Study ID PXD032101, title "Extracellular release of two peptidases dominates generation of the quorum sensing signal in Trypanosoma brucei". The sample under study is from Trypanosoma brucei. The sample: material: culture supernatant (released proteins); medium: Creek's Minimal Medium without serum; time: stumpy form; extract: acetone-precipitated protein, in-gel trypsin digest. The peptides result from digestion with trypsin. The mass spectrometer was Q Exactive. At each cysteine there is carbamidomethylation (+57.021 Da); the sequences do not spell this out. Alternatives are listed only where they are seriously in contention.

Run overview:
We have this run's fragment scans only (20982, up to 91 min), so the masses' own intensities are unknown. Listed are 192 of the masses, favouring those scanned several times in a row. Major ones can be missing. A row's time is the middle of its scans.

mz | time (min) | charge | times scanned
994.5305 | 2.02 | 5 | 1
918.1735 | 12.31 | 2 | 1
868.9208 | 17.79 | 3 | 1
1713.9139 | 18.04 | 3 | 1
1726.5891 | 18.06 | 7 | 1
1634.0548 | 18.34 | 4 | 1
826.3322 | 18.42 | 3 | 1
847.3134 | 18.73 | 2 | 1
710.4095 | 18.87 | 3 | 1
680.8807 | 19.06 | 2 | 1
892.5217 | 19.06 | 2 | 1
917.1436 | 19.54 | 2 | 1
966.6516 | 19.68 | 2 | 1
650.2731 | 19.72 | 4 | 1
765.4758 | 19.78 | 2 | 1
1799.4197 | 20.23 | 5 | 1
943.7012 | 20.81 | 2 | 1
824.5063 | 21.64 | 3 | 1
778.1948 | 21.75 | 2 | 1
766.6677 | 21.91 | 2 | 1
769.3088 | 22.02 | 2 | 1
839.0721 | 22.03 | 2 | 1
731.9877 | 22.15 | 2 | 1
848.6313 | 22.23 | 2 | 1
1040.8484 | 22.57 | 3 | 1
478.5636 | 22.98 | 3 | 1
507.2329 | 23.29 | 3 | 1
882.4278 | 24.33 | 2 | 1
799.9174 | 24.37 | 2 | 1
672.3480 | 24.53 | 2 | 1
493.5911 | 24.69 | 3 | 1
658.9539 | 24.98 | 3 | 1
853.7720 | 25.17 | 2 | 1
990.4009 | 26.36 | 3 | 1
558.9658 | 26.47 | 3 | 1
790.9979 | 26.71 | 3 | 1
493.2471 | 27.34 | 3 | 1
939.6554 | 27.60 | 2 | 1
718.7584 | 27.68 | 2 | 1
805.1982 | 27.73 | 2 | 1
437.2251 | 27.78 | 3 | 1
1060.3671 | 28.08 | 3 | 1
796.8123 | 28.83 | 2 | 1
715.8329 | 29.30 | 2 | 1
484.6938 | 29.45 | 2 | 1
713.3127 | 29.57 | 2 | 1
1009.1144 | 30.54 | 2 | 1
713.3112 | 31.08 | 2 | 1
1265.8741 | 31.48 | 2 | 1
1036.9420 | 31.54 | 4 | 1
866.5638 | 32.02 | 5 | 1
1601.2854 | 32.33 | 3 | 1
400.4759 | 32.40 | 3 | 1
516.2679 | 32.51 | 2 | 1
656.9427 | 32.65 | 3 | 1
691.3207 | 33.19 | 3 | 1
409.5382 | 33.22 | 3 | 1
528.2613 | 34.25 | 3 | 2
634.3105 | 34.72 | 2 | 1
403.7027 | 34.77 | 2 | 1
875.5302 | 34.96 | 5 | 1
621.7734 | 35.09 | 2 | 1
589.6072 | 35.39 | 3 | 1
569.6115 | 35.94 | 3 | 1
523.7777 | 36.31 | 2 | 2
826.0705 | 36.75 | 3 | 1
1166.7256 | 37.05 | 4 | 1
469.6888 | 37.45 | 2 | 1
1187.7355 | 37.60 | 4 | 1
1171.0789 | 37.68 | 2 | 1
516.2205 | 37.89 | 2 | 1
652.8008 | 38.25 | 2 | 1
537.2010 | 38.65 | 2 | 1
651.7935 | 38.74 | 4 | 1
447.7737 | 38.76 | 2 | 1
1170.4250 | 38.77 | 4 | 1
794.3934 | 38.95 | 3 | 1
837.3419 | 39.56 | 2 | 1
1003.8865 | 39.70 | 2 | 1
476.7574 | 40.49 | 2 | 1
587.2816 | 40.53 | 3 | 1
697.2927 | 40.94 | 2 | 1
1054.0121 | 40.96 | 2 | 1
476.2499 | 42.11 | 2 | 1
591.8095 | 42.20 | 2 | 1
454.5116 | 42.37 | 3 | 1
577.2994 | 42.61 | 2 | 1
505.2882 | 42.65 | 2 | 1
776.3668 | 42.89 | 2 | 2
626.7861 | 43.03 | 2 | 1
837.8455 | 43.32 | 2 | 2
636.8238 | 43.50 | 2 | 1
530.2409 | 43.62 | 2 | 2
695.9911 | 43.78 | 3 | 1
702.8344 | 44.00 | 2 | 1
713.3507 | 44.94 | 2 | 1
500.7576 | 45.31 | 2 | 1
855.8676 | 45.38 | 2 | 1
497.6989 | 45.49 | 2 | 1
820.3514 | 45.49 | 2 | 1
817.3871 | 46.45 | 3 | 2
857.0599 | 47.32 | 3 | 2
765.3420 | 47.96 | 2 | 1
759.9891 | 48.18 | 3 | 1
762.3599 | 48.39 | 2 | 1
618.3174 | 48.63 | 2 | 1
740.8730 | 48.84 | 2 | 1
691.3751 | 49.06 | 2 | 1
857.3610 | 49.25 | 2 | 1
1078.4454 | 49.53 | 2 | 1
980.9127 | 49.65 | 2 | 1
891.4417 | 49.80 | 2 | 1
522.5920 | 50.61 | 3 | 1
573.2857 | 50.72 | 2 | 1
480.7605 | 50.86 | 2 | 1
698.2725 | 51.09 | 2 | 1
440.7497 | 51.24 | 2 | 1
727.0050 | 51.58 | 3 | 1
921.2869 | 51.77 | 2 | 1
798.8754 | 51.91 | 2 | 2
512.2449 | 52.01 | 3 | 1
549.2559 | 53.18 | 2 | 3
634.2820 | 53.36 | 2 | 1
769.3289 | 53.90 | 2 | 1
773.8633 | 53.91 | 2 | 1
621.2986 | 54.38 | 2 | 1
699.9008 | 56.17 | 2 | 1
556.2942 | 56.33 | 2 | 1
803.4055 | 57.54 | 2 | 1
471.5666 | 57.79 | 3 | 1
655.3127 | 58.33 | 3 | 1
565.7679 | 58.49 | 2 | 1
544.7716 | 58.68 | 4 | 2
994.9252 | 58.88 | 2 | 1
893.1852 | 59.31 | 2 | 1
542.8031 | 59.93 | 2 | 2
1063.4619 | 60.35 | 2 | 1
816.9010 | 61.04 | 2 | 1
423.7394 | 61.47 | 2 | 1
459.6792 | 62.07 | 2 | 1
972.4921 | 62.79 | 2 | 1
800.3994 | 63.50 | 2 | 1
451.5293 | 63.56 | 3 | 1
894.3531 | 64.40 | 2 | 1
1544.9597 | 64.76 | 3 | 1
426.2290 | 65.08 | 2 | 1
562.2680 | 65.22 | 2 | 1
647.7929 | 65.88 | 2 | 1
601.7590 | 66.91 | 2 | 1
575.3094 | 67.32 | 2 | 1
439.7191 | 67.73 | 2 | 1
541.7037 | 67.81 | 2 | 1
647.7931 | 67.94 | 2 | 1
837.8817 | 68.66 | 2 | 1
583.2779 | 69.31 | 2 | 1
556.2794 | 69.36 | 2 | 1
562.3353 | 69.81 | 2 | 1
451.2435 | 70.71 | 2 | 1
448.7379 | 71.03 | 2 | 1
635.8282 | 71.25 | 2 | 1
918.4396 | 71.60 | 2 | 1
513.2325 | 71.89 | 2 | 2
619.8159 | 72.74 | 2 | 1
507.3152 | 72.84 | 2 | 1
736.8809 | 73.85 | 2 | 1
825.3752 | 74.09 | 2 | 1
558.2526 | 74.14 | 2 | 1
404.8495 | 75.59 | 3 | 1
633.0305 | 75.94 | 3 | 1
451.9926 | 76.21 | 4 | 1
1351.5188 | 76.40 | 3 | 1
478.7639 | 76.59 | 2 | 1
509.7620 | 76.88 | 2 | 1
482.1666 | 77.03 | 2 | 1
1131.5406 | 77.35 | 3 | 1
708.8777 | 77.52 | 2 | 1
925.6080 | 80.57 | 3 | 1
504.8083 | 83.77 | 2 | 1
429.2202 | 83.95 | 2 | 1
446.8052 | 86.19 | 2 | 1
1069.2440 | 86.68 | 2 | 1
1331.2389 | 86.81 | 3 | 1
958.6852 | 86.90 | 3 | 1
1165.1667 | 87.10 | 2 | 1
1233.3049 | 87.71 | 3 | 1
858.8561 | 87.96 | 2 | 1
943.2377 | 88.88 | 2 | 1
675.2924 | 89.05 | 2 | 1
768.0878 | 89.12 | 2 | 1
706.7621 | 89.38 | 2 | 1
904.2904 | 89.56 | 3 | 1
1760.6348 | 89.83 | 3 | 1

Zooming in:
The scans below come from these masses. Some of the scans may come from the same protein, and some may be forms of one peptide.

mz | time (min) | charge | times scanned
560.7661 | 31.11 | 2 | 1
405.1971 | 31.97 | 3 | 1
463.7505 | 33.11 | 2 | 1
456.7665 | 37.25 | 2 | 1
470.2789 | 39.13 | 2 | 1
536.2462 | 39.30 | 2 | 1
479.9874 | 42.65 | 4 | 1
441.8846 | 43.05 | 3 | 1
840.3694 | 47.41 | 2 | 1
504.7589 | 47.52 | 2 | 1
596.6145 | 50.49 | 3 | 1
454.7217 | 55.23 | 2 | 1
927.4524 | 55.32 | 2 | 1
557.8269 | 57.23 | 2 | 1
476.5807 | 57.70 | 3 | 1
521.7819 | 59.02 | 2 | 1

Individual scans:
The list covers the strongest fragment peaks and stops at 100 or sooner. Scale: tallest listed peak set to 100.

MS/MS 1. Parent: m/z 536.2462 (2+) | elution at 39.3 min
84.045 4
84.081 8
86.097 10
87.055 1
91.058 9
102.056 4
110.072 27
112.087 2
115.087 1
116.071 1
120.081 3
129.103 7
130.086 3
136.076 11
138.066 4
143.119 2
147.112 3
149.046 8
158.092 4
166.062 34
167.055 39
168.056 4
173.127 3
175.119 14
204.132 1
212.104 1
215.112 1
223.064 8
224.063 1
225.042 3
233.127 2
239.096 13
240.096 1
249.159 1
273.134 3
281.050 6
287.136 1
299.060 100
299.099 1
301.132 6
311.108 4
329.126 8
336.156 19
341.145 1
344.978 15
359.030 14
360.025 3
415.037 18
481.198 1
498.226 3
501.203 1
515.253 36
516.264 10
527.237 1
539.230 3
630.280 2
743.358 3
Proposed peptide: (+27.99)-HYLDPNER (good, 90%)
Source protein: Kynurenine aminotransferase, putative (Tb10.389.1810, Q389E5)
Peak assignments: {"y4": 515.253, "b1": 166.062, "imm H": 110.072, "y1": 175.119, "imm Y": 136.076, "imm L/I": 86.097, "b2": 329.126, "a2": 301.132, "imm E": 102.056, "b2-H2O": 311.108, "imm E-H2O": 84.045, "a1": 138.066, "y1-NH3": 158.092, "b4-H2O": 539.230, "y4-NH3": 498.226, "y6": 743.358, "y5": 630.280, "imm R-NH3": 112.087, "parent-H2O++": 527.237, "internal PNE": 341.145, "imm N": 87.055, "y2-NH3": 287.136}

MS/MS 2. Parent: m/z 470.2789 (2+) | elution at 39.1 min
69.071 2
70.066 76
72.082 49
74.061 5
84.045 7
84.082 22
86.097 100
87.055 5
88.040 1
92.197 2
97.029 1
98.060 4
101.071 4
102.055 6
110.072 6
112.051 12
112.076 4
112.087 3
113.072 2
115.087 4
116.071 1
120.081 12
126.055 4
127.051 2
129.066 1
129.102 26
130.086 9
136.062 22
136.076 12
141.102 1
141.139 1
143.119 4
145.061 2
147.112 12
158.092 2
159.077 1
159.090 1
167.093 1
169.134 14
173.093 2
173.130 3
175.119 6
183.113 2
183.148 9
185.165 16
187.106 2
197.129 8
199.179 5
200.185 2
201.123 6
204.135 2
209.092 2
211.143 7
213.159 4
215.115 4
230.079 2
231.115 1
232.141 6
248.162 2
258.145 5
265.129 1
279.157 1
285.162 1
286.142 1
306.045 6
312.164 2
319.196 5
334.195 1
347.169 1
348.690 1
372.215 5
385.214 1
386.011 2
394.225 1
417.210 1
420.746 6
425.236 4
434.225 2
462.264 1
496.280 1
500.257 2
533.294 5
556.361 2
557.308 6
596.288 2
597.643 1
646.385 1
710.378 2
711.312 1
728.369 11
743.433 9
Proposed peptide: VPPIVDATK (firm, 99%)
Source protein: Peptidase M20/M25/M40, putative (Tb06.28F21.350, Q581E8)
Peak assignments: {"imm L/I": 86.097, "imm P": 70.066, "imm V": 72.082, "y1-H2O": 129.102, "imm K-NH3": 84.082, "internal IV-CO": 185.165, "a2": 169.134, "y1": 147.112, "internal PI-CO": 183.148, "y7": 743.433, "y1-NH3": 130.086, "b2": 197.129, "internal PI": 211.143, "y8++": 420.746, "y5-H2O++": 258.145, "y7++": 372.215, "imm T": 74.061, "y5": 533.294, "y3": 319.196, "internal IV": 213.159, "y2": 248.162, "internal AT": 173.093, "y4": 434.225, "y6": 646.385, "internal VDA": 286.142, "imm D": 88.040, "internal PIVDA": 496.280}

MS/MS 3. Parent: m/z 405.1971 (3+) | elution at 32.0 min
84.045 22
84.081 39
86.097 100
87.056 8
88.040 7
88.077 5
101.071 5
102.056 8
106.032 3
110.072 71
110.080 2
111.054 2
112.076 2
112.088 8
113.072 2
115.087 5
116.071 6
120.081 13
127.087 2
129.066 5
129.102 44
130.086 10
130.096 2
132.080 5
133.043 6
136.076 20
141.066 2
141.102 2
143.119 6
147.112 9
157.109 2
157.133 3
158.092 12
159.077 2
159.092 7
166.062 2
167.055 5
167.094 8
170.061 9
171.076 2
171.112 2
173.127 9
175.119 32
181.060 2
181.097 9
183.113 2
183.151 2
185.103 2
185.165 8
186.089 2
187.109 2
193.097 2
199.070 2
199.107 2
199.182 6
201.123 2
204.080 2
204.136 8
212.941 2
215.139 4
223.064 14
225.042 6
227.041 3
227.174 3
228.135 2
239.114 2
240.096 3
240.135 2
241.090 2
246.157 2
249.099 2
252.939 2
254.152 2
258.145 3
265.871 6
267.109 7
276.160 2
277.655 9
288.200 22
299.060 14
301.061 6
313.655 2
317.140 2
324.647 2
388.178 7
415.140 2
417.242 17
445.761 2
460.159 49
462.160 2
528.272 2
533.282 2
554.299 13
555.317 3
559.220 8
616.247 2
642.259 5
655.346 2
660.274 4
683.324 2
Proposed peptide: (+27.99)-RCDVTHELR (tentative, 45%)
Source protein: Adenylosuccinate synthetase (Tb11.02.1120, Q386E7), if the peptide is right
Peak assignments: {"imm L/I": 86.097, "imm H": 110.072, "b3": 460.159, "y1": 175.119, "imm E-H2O": 84.045, "y2": 288.200, "y3": 417.242, "y4": 554.299, "y1-NH3": 158.092, "y4++": 277.655, "internal VT-CO": 173.127, "imm R-NH3": 112.088, "b4": 559.220, "imm E": 102.056, "internal HE": 267.109, "imm D": 88.040, "imm C(cam)": 133.043, "b5-H2O": 642.259, "b5": 660.274, "y5": 655.346, "internal VT-H2O": 183.113, "a2": 317.140, "b1": 185.103, "internal TH": 239.114, "a1": 157.109, "internal HE-H2O": 249.099, "internal VT": 201.123}

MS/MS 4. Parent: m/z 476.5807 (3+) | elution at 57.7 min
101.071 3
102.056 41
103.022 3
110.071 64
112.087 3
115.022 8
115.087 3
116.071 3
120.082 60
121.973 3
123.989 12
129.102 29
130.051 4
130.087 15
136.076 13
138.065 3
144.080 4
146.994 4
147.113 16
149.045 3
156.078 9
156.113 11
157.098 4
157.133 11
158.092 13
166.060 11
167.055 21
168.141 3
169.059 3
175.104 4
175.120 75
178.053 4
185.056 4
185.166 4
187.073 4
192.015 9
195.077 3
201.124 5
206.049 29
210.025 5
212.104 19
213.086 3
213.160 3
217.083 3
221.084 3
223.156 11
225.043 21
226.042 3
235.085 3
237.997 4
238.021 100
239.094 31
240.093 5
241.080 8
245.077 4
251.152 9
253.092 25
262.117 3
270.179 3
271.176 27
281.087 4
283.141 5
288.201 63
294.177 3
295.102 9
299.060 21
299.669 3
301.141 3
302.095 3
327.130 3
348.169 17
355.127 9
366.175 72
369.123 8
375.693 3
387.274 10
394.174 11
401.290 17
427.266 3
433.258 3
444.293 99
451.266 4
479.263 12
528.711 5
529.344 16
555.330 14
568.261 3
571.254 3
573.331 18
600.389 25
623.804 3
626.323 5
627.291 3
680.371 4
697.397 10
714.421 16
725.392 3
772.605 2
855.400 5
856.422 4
Proposed peptide: LDHIFNDEGVLR (firm, 99%)
Source protein: Adenylosuccinate synthetase (Tb11.02.1120, Q386E7)
Peak assignments: {"y4": 444.293, "y1": 175.120, "b3": 366.175, "imm H": 110.071, "y2": 288.201, "imm F": 120.082, "imm E": 102.056, "internal GV-CO": 129.102, "y2-NH3": 271.176, "internal DH": 253.092, "y5": 573.331, "b3-H2O": 348.169, "y5-H2O": 555.330, "y1-NH3": 158.092, "b4": 479.263, "internal HI-CO": 223.156, "y3": 387.274, "internal HI": 251.152, "b7": 855.400, "b5": 626.323, "a2": 201.124, "internal GV": 157.098, "internal EG": 187.073, "internal VL-CO": 185.166, "internal DE": 245.077, "a4": 451.266, "imm R-NH3": 112.087, "internal DE-CO": 217.083, "y4-NH3": 427.266, "internal VL": 213.160, "internal EG-H2O": 169.059, "internal GVL": 270.179, "internal FN": 262.117}

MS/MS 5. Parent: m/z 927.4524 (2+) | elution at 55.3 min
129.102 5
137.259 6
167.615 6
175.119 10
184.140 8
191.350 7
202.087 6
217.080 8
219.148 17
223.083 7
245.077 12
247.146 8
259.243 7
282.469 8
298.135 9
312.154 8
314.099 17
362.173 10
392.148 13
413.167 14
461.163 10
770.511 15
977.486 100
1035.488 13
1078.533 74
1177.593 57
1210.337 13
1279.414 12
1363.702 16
Proposed peptide: VFDESVVTPTNQQYAR (good, 90%)
Source protein: Kynurenine aminotransferase, putative (Tb10.389.1810, Q389E5)
Peak assignments: {"y8": 977.486, "y9": 1078.533, "y10": 1177.593, "a2": 219.148, "y12": 1363.702, "internal FDE": 392.148, "internal DE": 245.077, "b3": 362.173, "y1": 175.119, "b2": 247.146}

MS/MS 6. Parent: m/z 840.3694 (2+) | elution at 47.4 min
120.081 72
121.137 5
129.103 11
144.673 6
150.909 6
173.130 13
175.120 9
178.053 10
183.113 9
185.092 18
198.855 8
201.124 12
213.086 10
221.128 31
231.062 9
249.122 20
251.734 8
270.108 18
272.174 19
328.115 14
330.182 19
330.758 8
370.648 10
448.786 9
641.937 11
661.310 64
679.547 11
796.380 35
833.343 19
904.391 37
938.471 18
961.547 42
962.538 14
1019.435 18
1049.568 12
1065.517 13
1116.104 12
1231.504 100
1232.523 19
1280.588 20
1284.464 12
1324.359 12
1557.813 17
Proposed peptide: VTFTPDDAGDGCATPR (firm, 99%)
Source protein: Peptidase M20/M25/M40, putative (Tb06.28F21.350, Q581E8)
Peak assignments: {"y12": 1231.504, "imm F": 120.081, "b6": 661.310, "b9": 904.391, "internal TF-CO": 221.128, "internal TF": 249.122, "b3-H2O": 330.182, "y2": 272.174, "y8": 833.343, "b10": 1019.435, "internal PD-CO": 185.092, "internal PDD": 328.115, "a2": 173.130, "b2": 201.124, "internal PD": 213.086, "internal DD": 231.062, "y1": 175.120, "b2-H2O": 183.113}

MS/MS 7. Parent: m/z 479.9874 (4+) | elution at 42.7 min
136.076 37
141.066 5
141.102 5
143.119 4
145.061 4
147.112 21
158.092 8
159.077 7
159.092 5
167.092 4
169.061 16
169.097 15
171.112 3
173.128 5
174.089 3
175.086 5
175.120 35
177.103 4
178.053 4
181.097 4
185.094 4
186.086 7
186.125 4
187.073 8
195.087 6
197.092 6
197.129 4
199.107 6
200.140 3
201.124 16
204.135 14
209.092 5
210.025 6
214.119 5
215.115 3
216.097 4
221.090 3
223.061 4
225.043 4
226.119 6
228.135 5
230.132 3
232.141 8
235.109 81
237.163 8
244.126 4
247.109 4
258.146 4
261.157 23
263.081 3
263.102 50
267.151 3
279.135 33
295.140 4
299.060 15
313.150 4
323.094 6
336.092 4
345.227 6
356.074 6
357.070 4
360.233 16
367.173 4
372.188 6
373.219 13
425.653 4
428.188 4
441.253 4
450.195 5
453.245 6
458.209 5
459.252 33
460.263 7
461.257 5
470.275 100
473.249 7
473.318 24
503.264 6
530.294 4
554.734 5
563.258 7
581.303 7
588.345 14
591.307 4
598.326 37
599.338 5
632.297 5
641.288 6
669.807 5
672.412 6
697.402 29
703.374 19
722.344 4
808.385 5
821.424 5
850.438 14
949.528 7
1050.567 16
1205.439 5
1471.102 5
Proposed peptide: VNSGENAGHTVFDDIGRK as its M+1 isotope (good, 90%)
Source protein: Adenylosuccinate synthetase (Tb11.02.1120, Q386E7)
Peak assignments: {"y4": 473.318, "y1": 147.112, "y6": 703.374, "y3": 360.233, "y9": 1050.567, "y5": 588.345, "y7": 850.438, "y4++": 237.163, "b2-NH3": 197.092, "y15++": 808.385, "b2": 214.119, "a2": 186.125}

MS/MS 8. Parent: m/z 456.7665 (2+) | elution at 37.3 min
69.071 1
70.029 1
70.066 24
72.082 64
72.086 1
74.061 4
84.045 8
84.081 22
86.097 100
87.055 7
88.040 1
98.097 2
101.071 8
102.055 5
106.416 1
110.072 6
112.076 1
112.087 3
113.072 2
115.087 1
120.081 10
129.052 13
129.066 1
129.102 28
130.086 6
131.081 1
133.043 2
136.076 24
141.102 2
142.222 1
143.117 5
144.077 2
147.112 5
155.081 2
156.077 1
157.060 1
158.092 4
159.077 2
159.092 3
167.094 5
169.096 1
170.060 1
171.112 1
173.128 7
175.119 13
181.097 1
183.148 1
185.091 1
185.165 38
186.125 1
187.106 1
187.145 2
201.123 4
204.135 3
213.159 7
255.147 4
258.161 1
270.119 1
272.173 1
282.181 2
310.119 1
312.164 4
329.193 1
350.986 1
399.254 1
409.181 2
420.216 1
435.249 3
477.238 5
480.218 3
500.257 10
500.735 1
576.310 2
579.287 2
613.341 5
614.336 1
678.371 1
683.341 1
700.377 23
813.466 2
Proposed peptide: VISIGNGPR (firm, 99%)
Source protein: Adenylosuccinate synthetase (Tb11.02.1120, Q386E7)
Peak assignments: {"imm L/I": 86.097, "imm V": 72.082, "a2": 185.165, "imm P": 70.066, "y7": 700.377, "y1": 175.119, "y5": 500.257, "internal IS-CO": 173.128, "b2": 213.159, "imm N": 87.055, "y6": 613.341, "internal IG-CO": 143.117, "y3-NH3": 312.164, "internal IS": 201.123, "y2-NH3": 255.147, "y1-NH3": 158.092, "imm R-NH3": 112.087, "internal GP": 155.081, "y8": 813.466, "b3-H2O": 282.181, "y7-NH3": 683.341, "y3": 329.193, "internal IG": 171.112, "y2": 272.173}

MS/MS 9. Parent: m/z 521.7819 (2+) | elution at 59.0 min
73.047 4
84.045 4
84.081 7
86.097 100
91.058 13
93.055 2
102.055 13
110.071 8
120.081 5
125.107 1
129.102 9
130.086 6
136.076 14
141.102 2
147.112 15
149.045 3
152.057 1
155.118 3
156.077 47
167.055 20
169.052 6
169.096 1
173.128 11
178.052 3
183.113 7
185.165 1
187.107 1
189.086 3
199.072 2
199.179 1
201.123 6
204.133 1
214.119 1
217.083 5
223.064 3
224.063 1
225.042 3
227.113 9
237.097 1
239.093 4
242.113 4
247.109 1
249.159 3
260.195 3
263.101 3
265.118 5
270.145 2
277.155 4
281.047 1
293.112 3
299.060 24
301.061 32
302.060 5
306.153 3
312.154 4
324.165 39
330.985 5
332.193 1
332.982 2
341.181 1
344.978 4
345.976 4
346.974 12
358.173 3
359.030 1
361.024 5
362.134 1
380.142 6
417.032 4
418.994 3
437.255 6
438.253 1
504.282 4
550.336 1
Proposed peptide: LSEYLLPAH (firm, 98%)
Source protein: Kynurenine aminotransferase, putative (Tb10.389.1810, Q389E5)
Peak assignments: {"imm L/I": 86.097, "y1": 156.077, "y3": 324.165, "imm Y": 136.076, "imm E": 102.055, "a2": 173.128, "y2": 227.113, "imm H": 110.071, "b2-H2O": 183.113, "b2": 201.123, "y4": 437.255, "internal EY-CO": 265.118, "internal SE": 217.083, "imm E-H2O": 84.045, "b3-H2O": 312.154, "internal YL": 277.155, "internal YL-CO": 249.159, "internal EY": 293.112, "internal SE-CO": 189.086, "internal SE-H2O": 199.072, "internal PA-CO": 141.102, "internal PA": 169.096, "y5": 550.336}

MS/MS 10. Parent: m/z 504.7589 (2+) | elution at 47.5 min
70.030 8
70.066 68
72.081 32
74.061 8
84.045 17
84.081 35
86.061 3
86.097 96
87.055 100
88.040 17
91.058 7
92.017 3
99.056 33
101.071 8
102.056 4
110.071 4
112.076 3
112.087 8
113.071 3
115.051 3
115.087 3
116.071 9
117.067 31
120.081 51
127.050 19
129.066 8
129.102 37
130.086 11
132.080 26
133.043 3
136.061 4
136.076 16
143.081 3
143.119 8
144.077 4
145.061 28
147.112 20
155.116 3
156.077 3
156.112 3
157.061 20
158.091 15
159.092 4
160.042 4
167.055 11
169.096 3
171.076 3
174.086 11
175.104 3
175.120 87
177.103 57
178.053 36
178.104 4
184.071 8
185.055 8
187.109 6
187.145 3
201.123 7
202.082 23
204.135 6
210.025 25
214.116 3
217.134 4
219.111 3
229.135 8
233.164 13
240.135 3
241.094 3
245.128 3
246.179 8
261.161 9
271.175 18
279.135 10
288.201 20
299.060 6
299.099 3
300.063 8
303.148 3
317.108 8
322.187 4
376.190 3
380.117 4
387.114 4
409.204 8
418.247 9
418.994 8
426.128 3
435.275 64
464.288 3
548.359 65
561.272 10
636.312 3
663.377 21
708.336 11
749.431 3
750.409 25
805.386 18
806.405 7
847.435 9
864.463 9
Proposed peptide: GSNSDIFIR (firm, 99%)
Source protein: Retrotransposon hot spot (RHS) protein, putative (Tb04.5D20.290, Q57UV0)
Peak assignments: {"imm N": 87.055, "imm L/I": 86.097, "y1": 175.120, "y4": 548.359, "y3": 435.275, "imm F": 120.081, "a2": 117.067, "b2": 145.061, "y6": 750.409, "y5": 663.377, "y2": 288.201, "b2-H2O": 127.050, "y2-NH3": 271.175, "imm D": 88.040, "y1-NH3": 158.091, "y3-NH3": 418.247, "y7-NH3": 847.435, "y7": 864.463, "imm R-NH3": 112.087, "internal NSD": 317.108, "internal NSD-H2O": 299.099, "internal DIF": 376.190, "b3-H2O": 241.094}

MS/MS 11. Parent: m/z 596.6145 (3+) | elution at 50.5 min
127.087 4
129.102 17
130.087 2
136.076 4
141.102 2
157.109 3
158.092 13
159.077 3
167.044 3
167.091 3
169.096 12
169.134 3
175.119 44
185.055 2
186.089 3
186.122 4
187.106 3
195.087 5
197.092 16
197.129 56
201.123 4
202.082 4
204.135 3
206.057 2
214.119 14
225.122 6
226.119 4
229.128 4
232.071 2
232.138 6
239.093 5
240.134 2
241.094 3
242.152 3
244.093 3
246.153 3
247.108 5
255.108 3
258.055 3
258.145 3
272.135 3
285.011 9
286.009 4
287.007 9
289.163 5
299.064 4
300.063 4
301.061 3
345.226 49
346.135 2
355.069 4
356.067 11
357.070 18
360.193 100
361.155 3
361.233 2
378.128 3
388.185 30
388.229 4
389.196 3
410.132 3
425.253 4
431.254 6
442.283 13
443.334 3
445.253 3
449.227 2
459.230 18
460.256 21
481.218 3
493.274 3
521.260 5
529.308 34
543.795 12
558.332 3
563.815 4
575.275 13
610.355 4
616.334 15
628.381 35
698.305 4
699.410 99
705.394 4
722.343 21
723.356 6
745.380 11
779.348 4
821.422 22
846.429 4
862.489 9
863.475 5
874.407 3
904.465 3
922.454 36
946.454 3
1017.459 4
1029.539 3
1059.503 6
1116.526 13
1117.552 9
Proposed peptide: VNSGENAGHTVFDDIGR (firm, 99%)
Source protein: Adenylosuccinate synthetase (Tb11.02.1120, Q386E7)
Peak assignments: {"y3": 345.226, "y1": 175.119, "y8": 922.454, "y7": 821.422, "y4": 460.256, "y6": 722.343, "b2-NH3": 197.092, "b2": 214.119, "y1-NH3": 158.092, "y5": 575.275, "y10": 1116.526, "y2": 232.138, "y9": 1059.503, "y9-H2O++": 521.260, "a2": 186.122, "y15-NH3++": 779.348, "y8-H2O": 904.465, "internal FDD": 378.128, "y1-H2O": 157.109}

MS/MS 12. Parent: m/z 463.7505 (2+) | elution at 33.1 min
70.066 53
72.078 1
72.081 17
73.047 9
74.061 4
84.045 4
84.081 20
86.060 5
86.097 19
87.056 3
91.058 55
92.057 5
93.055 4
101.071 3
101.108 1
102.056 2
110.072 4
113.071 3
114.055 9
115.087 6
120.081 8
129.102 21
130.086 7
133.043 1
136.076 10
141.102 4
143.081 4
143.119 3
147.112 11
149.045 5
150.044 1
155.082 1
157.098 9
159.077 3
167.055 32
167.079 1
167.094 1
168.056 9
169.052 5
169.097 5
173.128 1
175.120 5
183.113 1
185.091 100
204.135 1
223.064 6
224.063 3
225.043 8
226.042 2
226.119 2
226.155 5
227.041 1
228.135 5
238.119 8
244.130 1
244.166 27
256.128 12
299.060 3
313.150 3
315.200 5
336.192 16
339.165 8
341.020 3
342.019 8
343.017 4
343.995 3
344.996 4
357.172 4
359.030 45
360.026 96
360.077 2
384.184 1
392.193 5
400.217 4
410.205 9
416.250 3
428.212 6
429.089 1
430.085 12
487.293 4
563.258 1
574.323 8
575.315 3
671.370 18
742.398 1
Proposed peptide: (+42.01)-AAAPSATAPK (firm, 99%)
Source protein: Adenylosuccinate synthetase (Tb11.02.1120, Q386E7)
Peak assignments: {"b2": 185.091, "imm P": 70.066, "y2": 244.166, "y1-H2O": 129.102, "imm K-NH3": 84.081, "y7": 671.370, "y7++": 336.192, "b3": 256.128, "y1": 147.112, "b1": 114.055, "a2": 157.098, "y6": 574.323, "b3-H2O": 238.119, "y1-NH3": 130.086, "internal PSATA": 428.212, "y3": 315.200, "a3": 228.135, "a1": 86.060, "y2-H2O": 226.155, "imm T": 74.061, "y5": 487.293, "y4": 416.250, "internal ATA-H2O": 226.119, "imm K": 101.108, "b2-H2O": 167.079, "internal ATA": 244.130, "y8": 742.398}

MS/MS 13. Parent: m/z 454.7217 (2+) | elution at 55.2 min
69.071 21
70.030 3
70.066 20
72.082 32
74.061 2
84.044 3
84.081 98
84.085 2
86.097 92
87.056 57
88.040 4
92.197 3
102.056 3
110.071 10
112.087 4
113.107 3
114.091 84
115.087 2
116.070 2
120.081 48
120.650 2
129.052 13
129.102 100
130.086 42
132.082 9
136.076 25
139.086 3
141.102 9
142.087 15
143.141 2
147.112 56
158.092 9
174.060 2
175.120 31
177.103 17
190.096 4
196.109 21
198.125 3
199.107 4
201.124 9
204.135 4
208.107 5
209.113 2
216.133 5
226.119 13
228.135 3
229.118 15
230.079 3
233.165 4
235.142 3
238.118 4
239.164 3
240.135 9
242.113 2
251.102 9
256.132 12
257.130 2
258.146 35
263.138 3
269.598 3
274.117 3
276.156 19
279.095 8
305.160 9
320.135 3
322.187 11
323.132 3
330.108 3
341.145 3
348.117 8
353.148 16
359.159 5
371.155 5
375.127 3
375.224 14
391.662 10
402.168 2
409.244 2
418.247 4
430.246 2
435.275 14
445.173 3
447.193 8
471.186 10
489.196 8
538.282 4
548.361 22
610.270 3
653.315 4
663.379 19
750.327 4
Proposed peptide: (+27.99)-INDYVEK (good, 90%)
Source protein: Alpha-1-antiproteinase (SERPINA1, P34955, Bos taurus), a common contaminant
Peak assignments: {"y1-H2O": 129.102, "imm K-NH3": 84.081, "imm L/I": 86.097, "a1": 114.091, "imm N": 87.056, "y1": 147.112, "y1-NH3": 130.086, "y2-H2O": 258.146, "imm V": 72.082, "imm Y": 136.076, "y2": 276.156, "b3-H2O": 353.148, "b1": 142.087, "y3": 375.224, "b2": 256.132, "b3": 371.155, "imm D": 88.040, "y4": 538.282, "b2-H2O": 238.118, "y5": 653.315, "y6-NH3": 750.327, "imm E": 102.056, "imm E-H2O": 84.044, "a2": 228.135}

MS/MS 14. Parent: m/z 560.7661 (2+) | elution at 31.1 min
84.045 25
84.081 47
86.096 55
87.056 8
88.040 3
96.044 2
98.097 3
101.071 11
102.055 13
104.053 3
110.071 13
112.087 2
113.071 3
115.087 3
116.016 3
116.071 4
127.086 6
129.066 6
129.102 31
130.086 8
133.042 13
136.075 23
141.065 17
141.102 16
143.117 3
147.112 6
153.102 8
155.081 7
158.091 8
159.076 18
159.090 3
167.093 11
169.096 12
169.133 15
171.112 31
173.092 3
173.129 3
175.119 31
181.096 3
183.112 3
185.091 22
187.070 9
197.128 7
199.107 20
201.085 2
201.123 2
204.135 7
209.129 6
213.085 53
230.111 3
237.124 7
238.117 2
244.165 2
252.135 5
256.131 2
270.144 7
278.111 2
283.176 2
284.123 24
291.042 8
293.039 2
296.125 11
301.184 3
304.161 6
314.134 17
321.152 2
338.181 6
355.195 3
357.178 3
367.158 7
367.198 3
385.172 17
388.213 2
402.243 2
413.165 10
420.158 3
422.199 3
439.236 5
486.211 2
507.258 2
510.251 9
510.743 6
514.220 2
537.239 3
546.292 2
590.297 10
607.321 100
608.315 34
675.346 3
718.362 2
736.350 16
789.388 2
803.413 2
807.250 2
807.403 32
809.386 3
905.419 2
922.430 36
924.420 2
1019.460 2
Proposed peptide: TPDAEPATYR (firm, 99%)
Source protein: Calpain, putative (Tb08.28A12.350, Q57WJ7)
Peak assignments: {"y5": 607.321, "y8": 922.430, "y7": 807.403, "a2": 171.112, "y1": 175.119, "imm E-H2O": 84.045, "internal PDA": 284.123, "imm Y": 136.075, "b2": 199.107, "b4": 385.172, "b3": 314.134, "y6": 736.350, "imm E": 102.055, "b3-H2O": 296.125, "internal PDAE": 413.165, "y5-NH3": 590.297, "y9++": 510.251, "y1-NH3": 158.091, "b4-H2O": 367.158, "internal PAT": 270.144, "y5++": 304.161, "y2": 338.181, "y3": 439.236, "internal PAT-H2O": 252.135, "y3-NH3": 422.199, "b2-H2O": 181.096, "a4": 357.178, "imm D": 88.040, "imm R-NH3": 112.087, "y9": 1019.460, "b5": 514.220, "y6-H2O": 718.362, "y7-H2O": 789.388, "y2-NH3": 321.152}

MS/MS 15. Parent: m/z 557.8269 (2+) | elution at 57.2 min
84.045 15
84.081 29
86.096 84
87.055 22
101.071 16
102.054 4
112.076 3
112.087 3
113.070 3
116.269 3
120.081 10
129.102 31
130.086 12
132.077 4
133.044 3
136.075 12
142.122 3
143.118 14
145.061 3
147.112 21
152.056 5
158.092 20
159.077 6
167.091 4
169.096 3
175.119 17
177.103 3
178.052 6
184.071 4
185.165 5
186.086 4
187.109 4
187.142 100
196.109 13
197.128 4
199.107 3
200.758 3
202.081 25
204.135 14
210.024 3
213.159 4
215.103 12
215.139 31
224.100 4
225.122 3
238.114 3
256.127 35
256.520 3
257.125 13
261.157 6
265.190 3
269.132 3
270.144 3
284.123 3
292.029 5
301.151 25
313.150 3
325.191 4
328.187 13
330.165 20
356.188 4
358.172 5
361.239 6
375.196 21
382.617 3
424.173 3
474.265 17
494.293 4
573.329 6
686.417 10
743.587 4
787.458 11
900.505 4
Proposed peptide: TLDVLVVNGGK (firm, 99%)
Source protein: p22 protein (Tb06.4M18.910, Q584R4)
Peak assignments: {"a2": 187.142, "imm L/I": 86.096, "b2": 215.139, "y1-H2O": 129.102, "imm K-NH3": 84.081, "imm N": 87.055, "y1": 147.112, "y4": 375.196, "b3": 330.165, "y5": 474.265, "y2": 204.135, "internal LDV": 328.187, "internal DV": 215.103, "y1-NH3": 130.086, "y7": 686.417, "y3": 261.157, "y6": 573.329, "internal VL-CO": 185.165, "y4-NH3": 358.172, "y2-NH3": 187.109, "y9": 900.505, "internal VL": 213.159, "b2-H2O": 197.128}

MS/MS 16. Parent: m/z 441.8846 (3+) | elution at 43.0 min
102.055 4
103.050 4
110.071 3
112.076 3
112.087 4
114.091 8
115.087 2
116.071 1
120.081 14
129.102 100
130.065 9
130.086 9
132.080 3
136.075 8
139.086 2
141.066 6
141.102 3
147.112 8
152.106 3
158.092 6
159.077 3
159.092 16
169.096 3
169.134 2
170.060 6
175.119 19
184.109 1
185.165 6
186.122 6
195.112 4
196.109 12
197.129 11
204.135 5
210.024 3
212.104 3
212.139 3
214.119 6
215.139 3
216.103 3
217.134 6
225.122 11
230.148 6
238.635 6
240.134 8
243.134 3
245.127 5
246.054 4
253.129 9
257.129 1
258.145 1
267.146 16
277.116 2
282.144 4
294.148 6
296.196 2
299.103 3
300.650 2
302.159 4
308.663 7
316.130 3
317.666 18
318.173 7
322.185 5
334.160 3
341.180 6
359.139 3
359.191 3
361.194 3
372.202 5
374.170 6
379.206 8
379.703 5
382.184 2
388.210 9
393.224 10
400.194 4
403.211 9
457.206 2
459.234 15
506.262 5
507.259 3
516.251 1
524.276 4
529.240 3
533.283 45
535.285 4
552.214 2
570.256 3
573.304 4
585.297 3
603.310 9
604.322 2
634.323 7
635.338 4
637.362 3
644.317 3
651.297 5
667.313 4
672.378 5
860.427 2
Proposed peptide: (+27.99)-GKWEKPFEM(+15.99)K (tentative, 60%)
Source protein: Alpha-1-antiproteinase (SERPINA1, P34955, Bos taurus), a common contaminant, if the peptide is right
Peak assignments: {"y1-H2O": 129.102, "imm W": 159.092, "imm F": 120.081, "b2-H2O": 196.109, "y1-NH3": 130.086, "y5-CH4SO": 603.310, "y1": 147.112, "a2": 186.122, "y2-CH4SO": 230.148, "b2": 214.119, "y2": 294.148, "y4-CH4SO": 506.262, "a3": 372.202, "b3": 400.194, "y5-CH4SO++": 302.159, "y5": 667.313, "imm E": 102.055, "y5++": 334.160, "b4": 529.240, "y4": 570.256, "y3-CH4SO": 359.191, "b3-H2O": 382.184, "y4-NH3++": 277.116}

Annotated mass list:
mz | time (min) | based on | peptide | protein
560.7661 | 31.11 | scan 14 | TPDAEPATYR | Tb08.28A12.350
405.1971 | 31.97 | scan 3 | (+27.99)-RCDVTHELR (only a guess) | Tb11.02.1120, if the peptide is right
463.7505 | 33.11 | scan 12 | (+42.01)-AAAPSATAPK | Tb11.02.1120
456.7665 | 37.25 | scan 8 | VISIGNGPR | Tb11.02.1120
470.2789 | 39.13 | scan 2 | VPPIVDATK | Tb06.28F21.350
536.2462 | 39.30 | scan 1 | (+27.99)-HYLDPNER | Kynurenine aminotransferase, putative (Q389E5)
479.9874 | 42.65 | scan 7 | VNSGENAGHTVFDDIGRK as its M+1 isotope | Tb11.02.1120
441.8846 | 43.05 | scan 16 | (+27.99)-GKWEKPFEM(+15.99)K (uncertain) | SERPINA1 of Bos taurus, a contaminant, if the peptide is right
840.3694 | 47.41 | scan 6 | VTFTPDDAGDGCATPR | Tb06.28F21.350
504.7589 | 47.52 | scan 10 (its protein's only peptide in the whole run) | GSNSDIFIR | Tb04.5D20.290 (rests on one peptide)
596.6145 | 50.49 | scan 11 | VNSGENAGHTVFDDIGR | Tb11.02.1120
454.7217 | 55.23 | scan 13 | (+27.99)-INDYVEK | SERPINA1 of Bos taurus, a contaminant
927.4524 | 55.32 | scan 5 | VFDESVVTPTNQQYAR | Kynurenine aminotransferase, putative (Q389E5)
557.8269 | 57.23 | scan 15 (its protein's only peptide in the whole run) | TLDVLVVNGGK | Tb06.4M18.910 (rests on one peptide)
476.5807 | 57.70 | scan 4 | LDHIFNDEGVLR | Tb11.02.1120
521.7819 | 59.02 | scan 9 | LSEYLLPAH | Kynurenine aminotransferase, putative (Q389E5)

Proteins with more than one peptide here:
- Scans 1, 5 and 9: 3 peptides of Kynurenine aminotransferase, putative (Tb10.389.1810, Q389E5). These scans cover residues 55-70, 354-361 and 421-429 of its 429 residues.
- Scans 2 and 6: 2 peptides of Peptidase M20/M25/M40, putative (Tb06.28F21.350, Q581E8). These scans cover residues 340-348 and 367-382 of its 475 residues.
- Scans 4, 7, 8, 11 and 12: 5 peptides of Adenylosuccinate synthetase (Tb11.02.1120, Q386E7). These scans cover residues 2-11, 97-114, 208-219 and 585-593 of its 602 residues. Scan 3 may belong here too.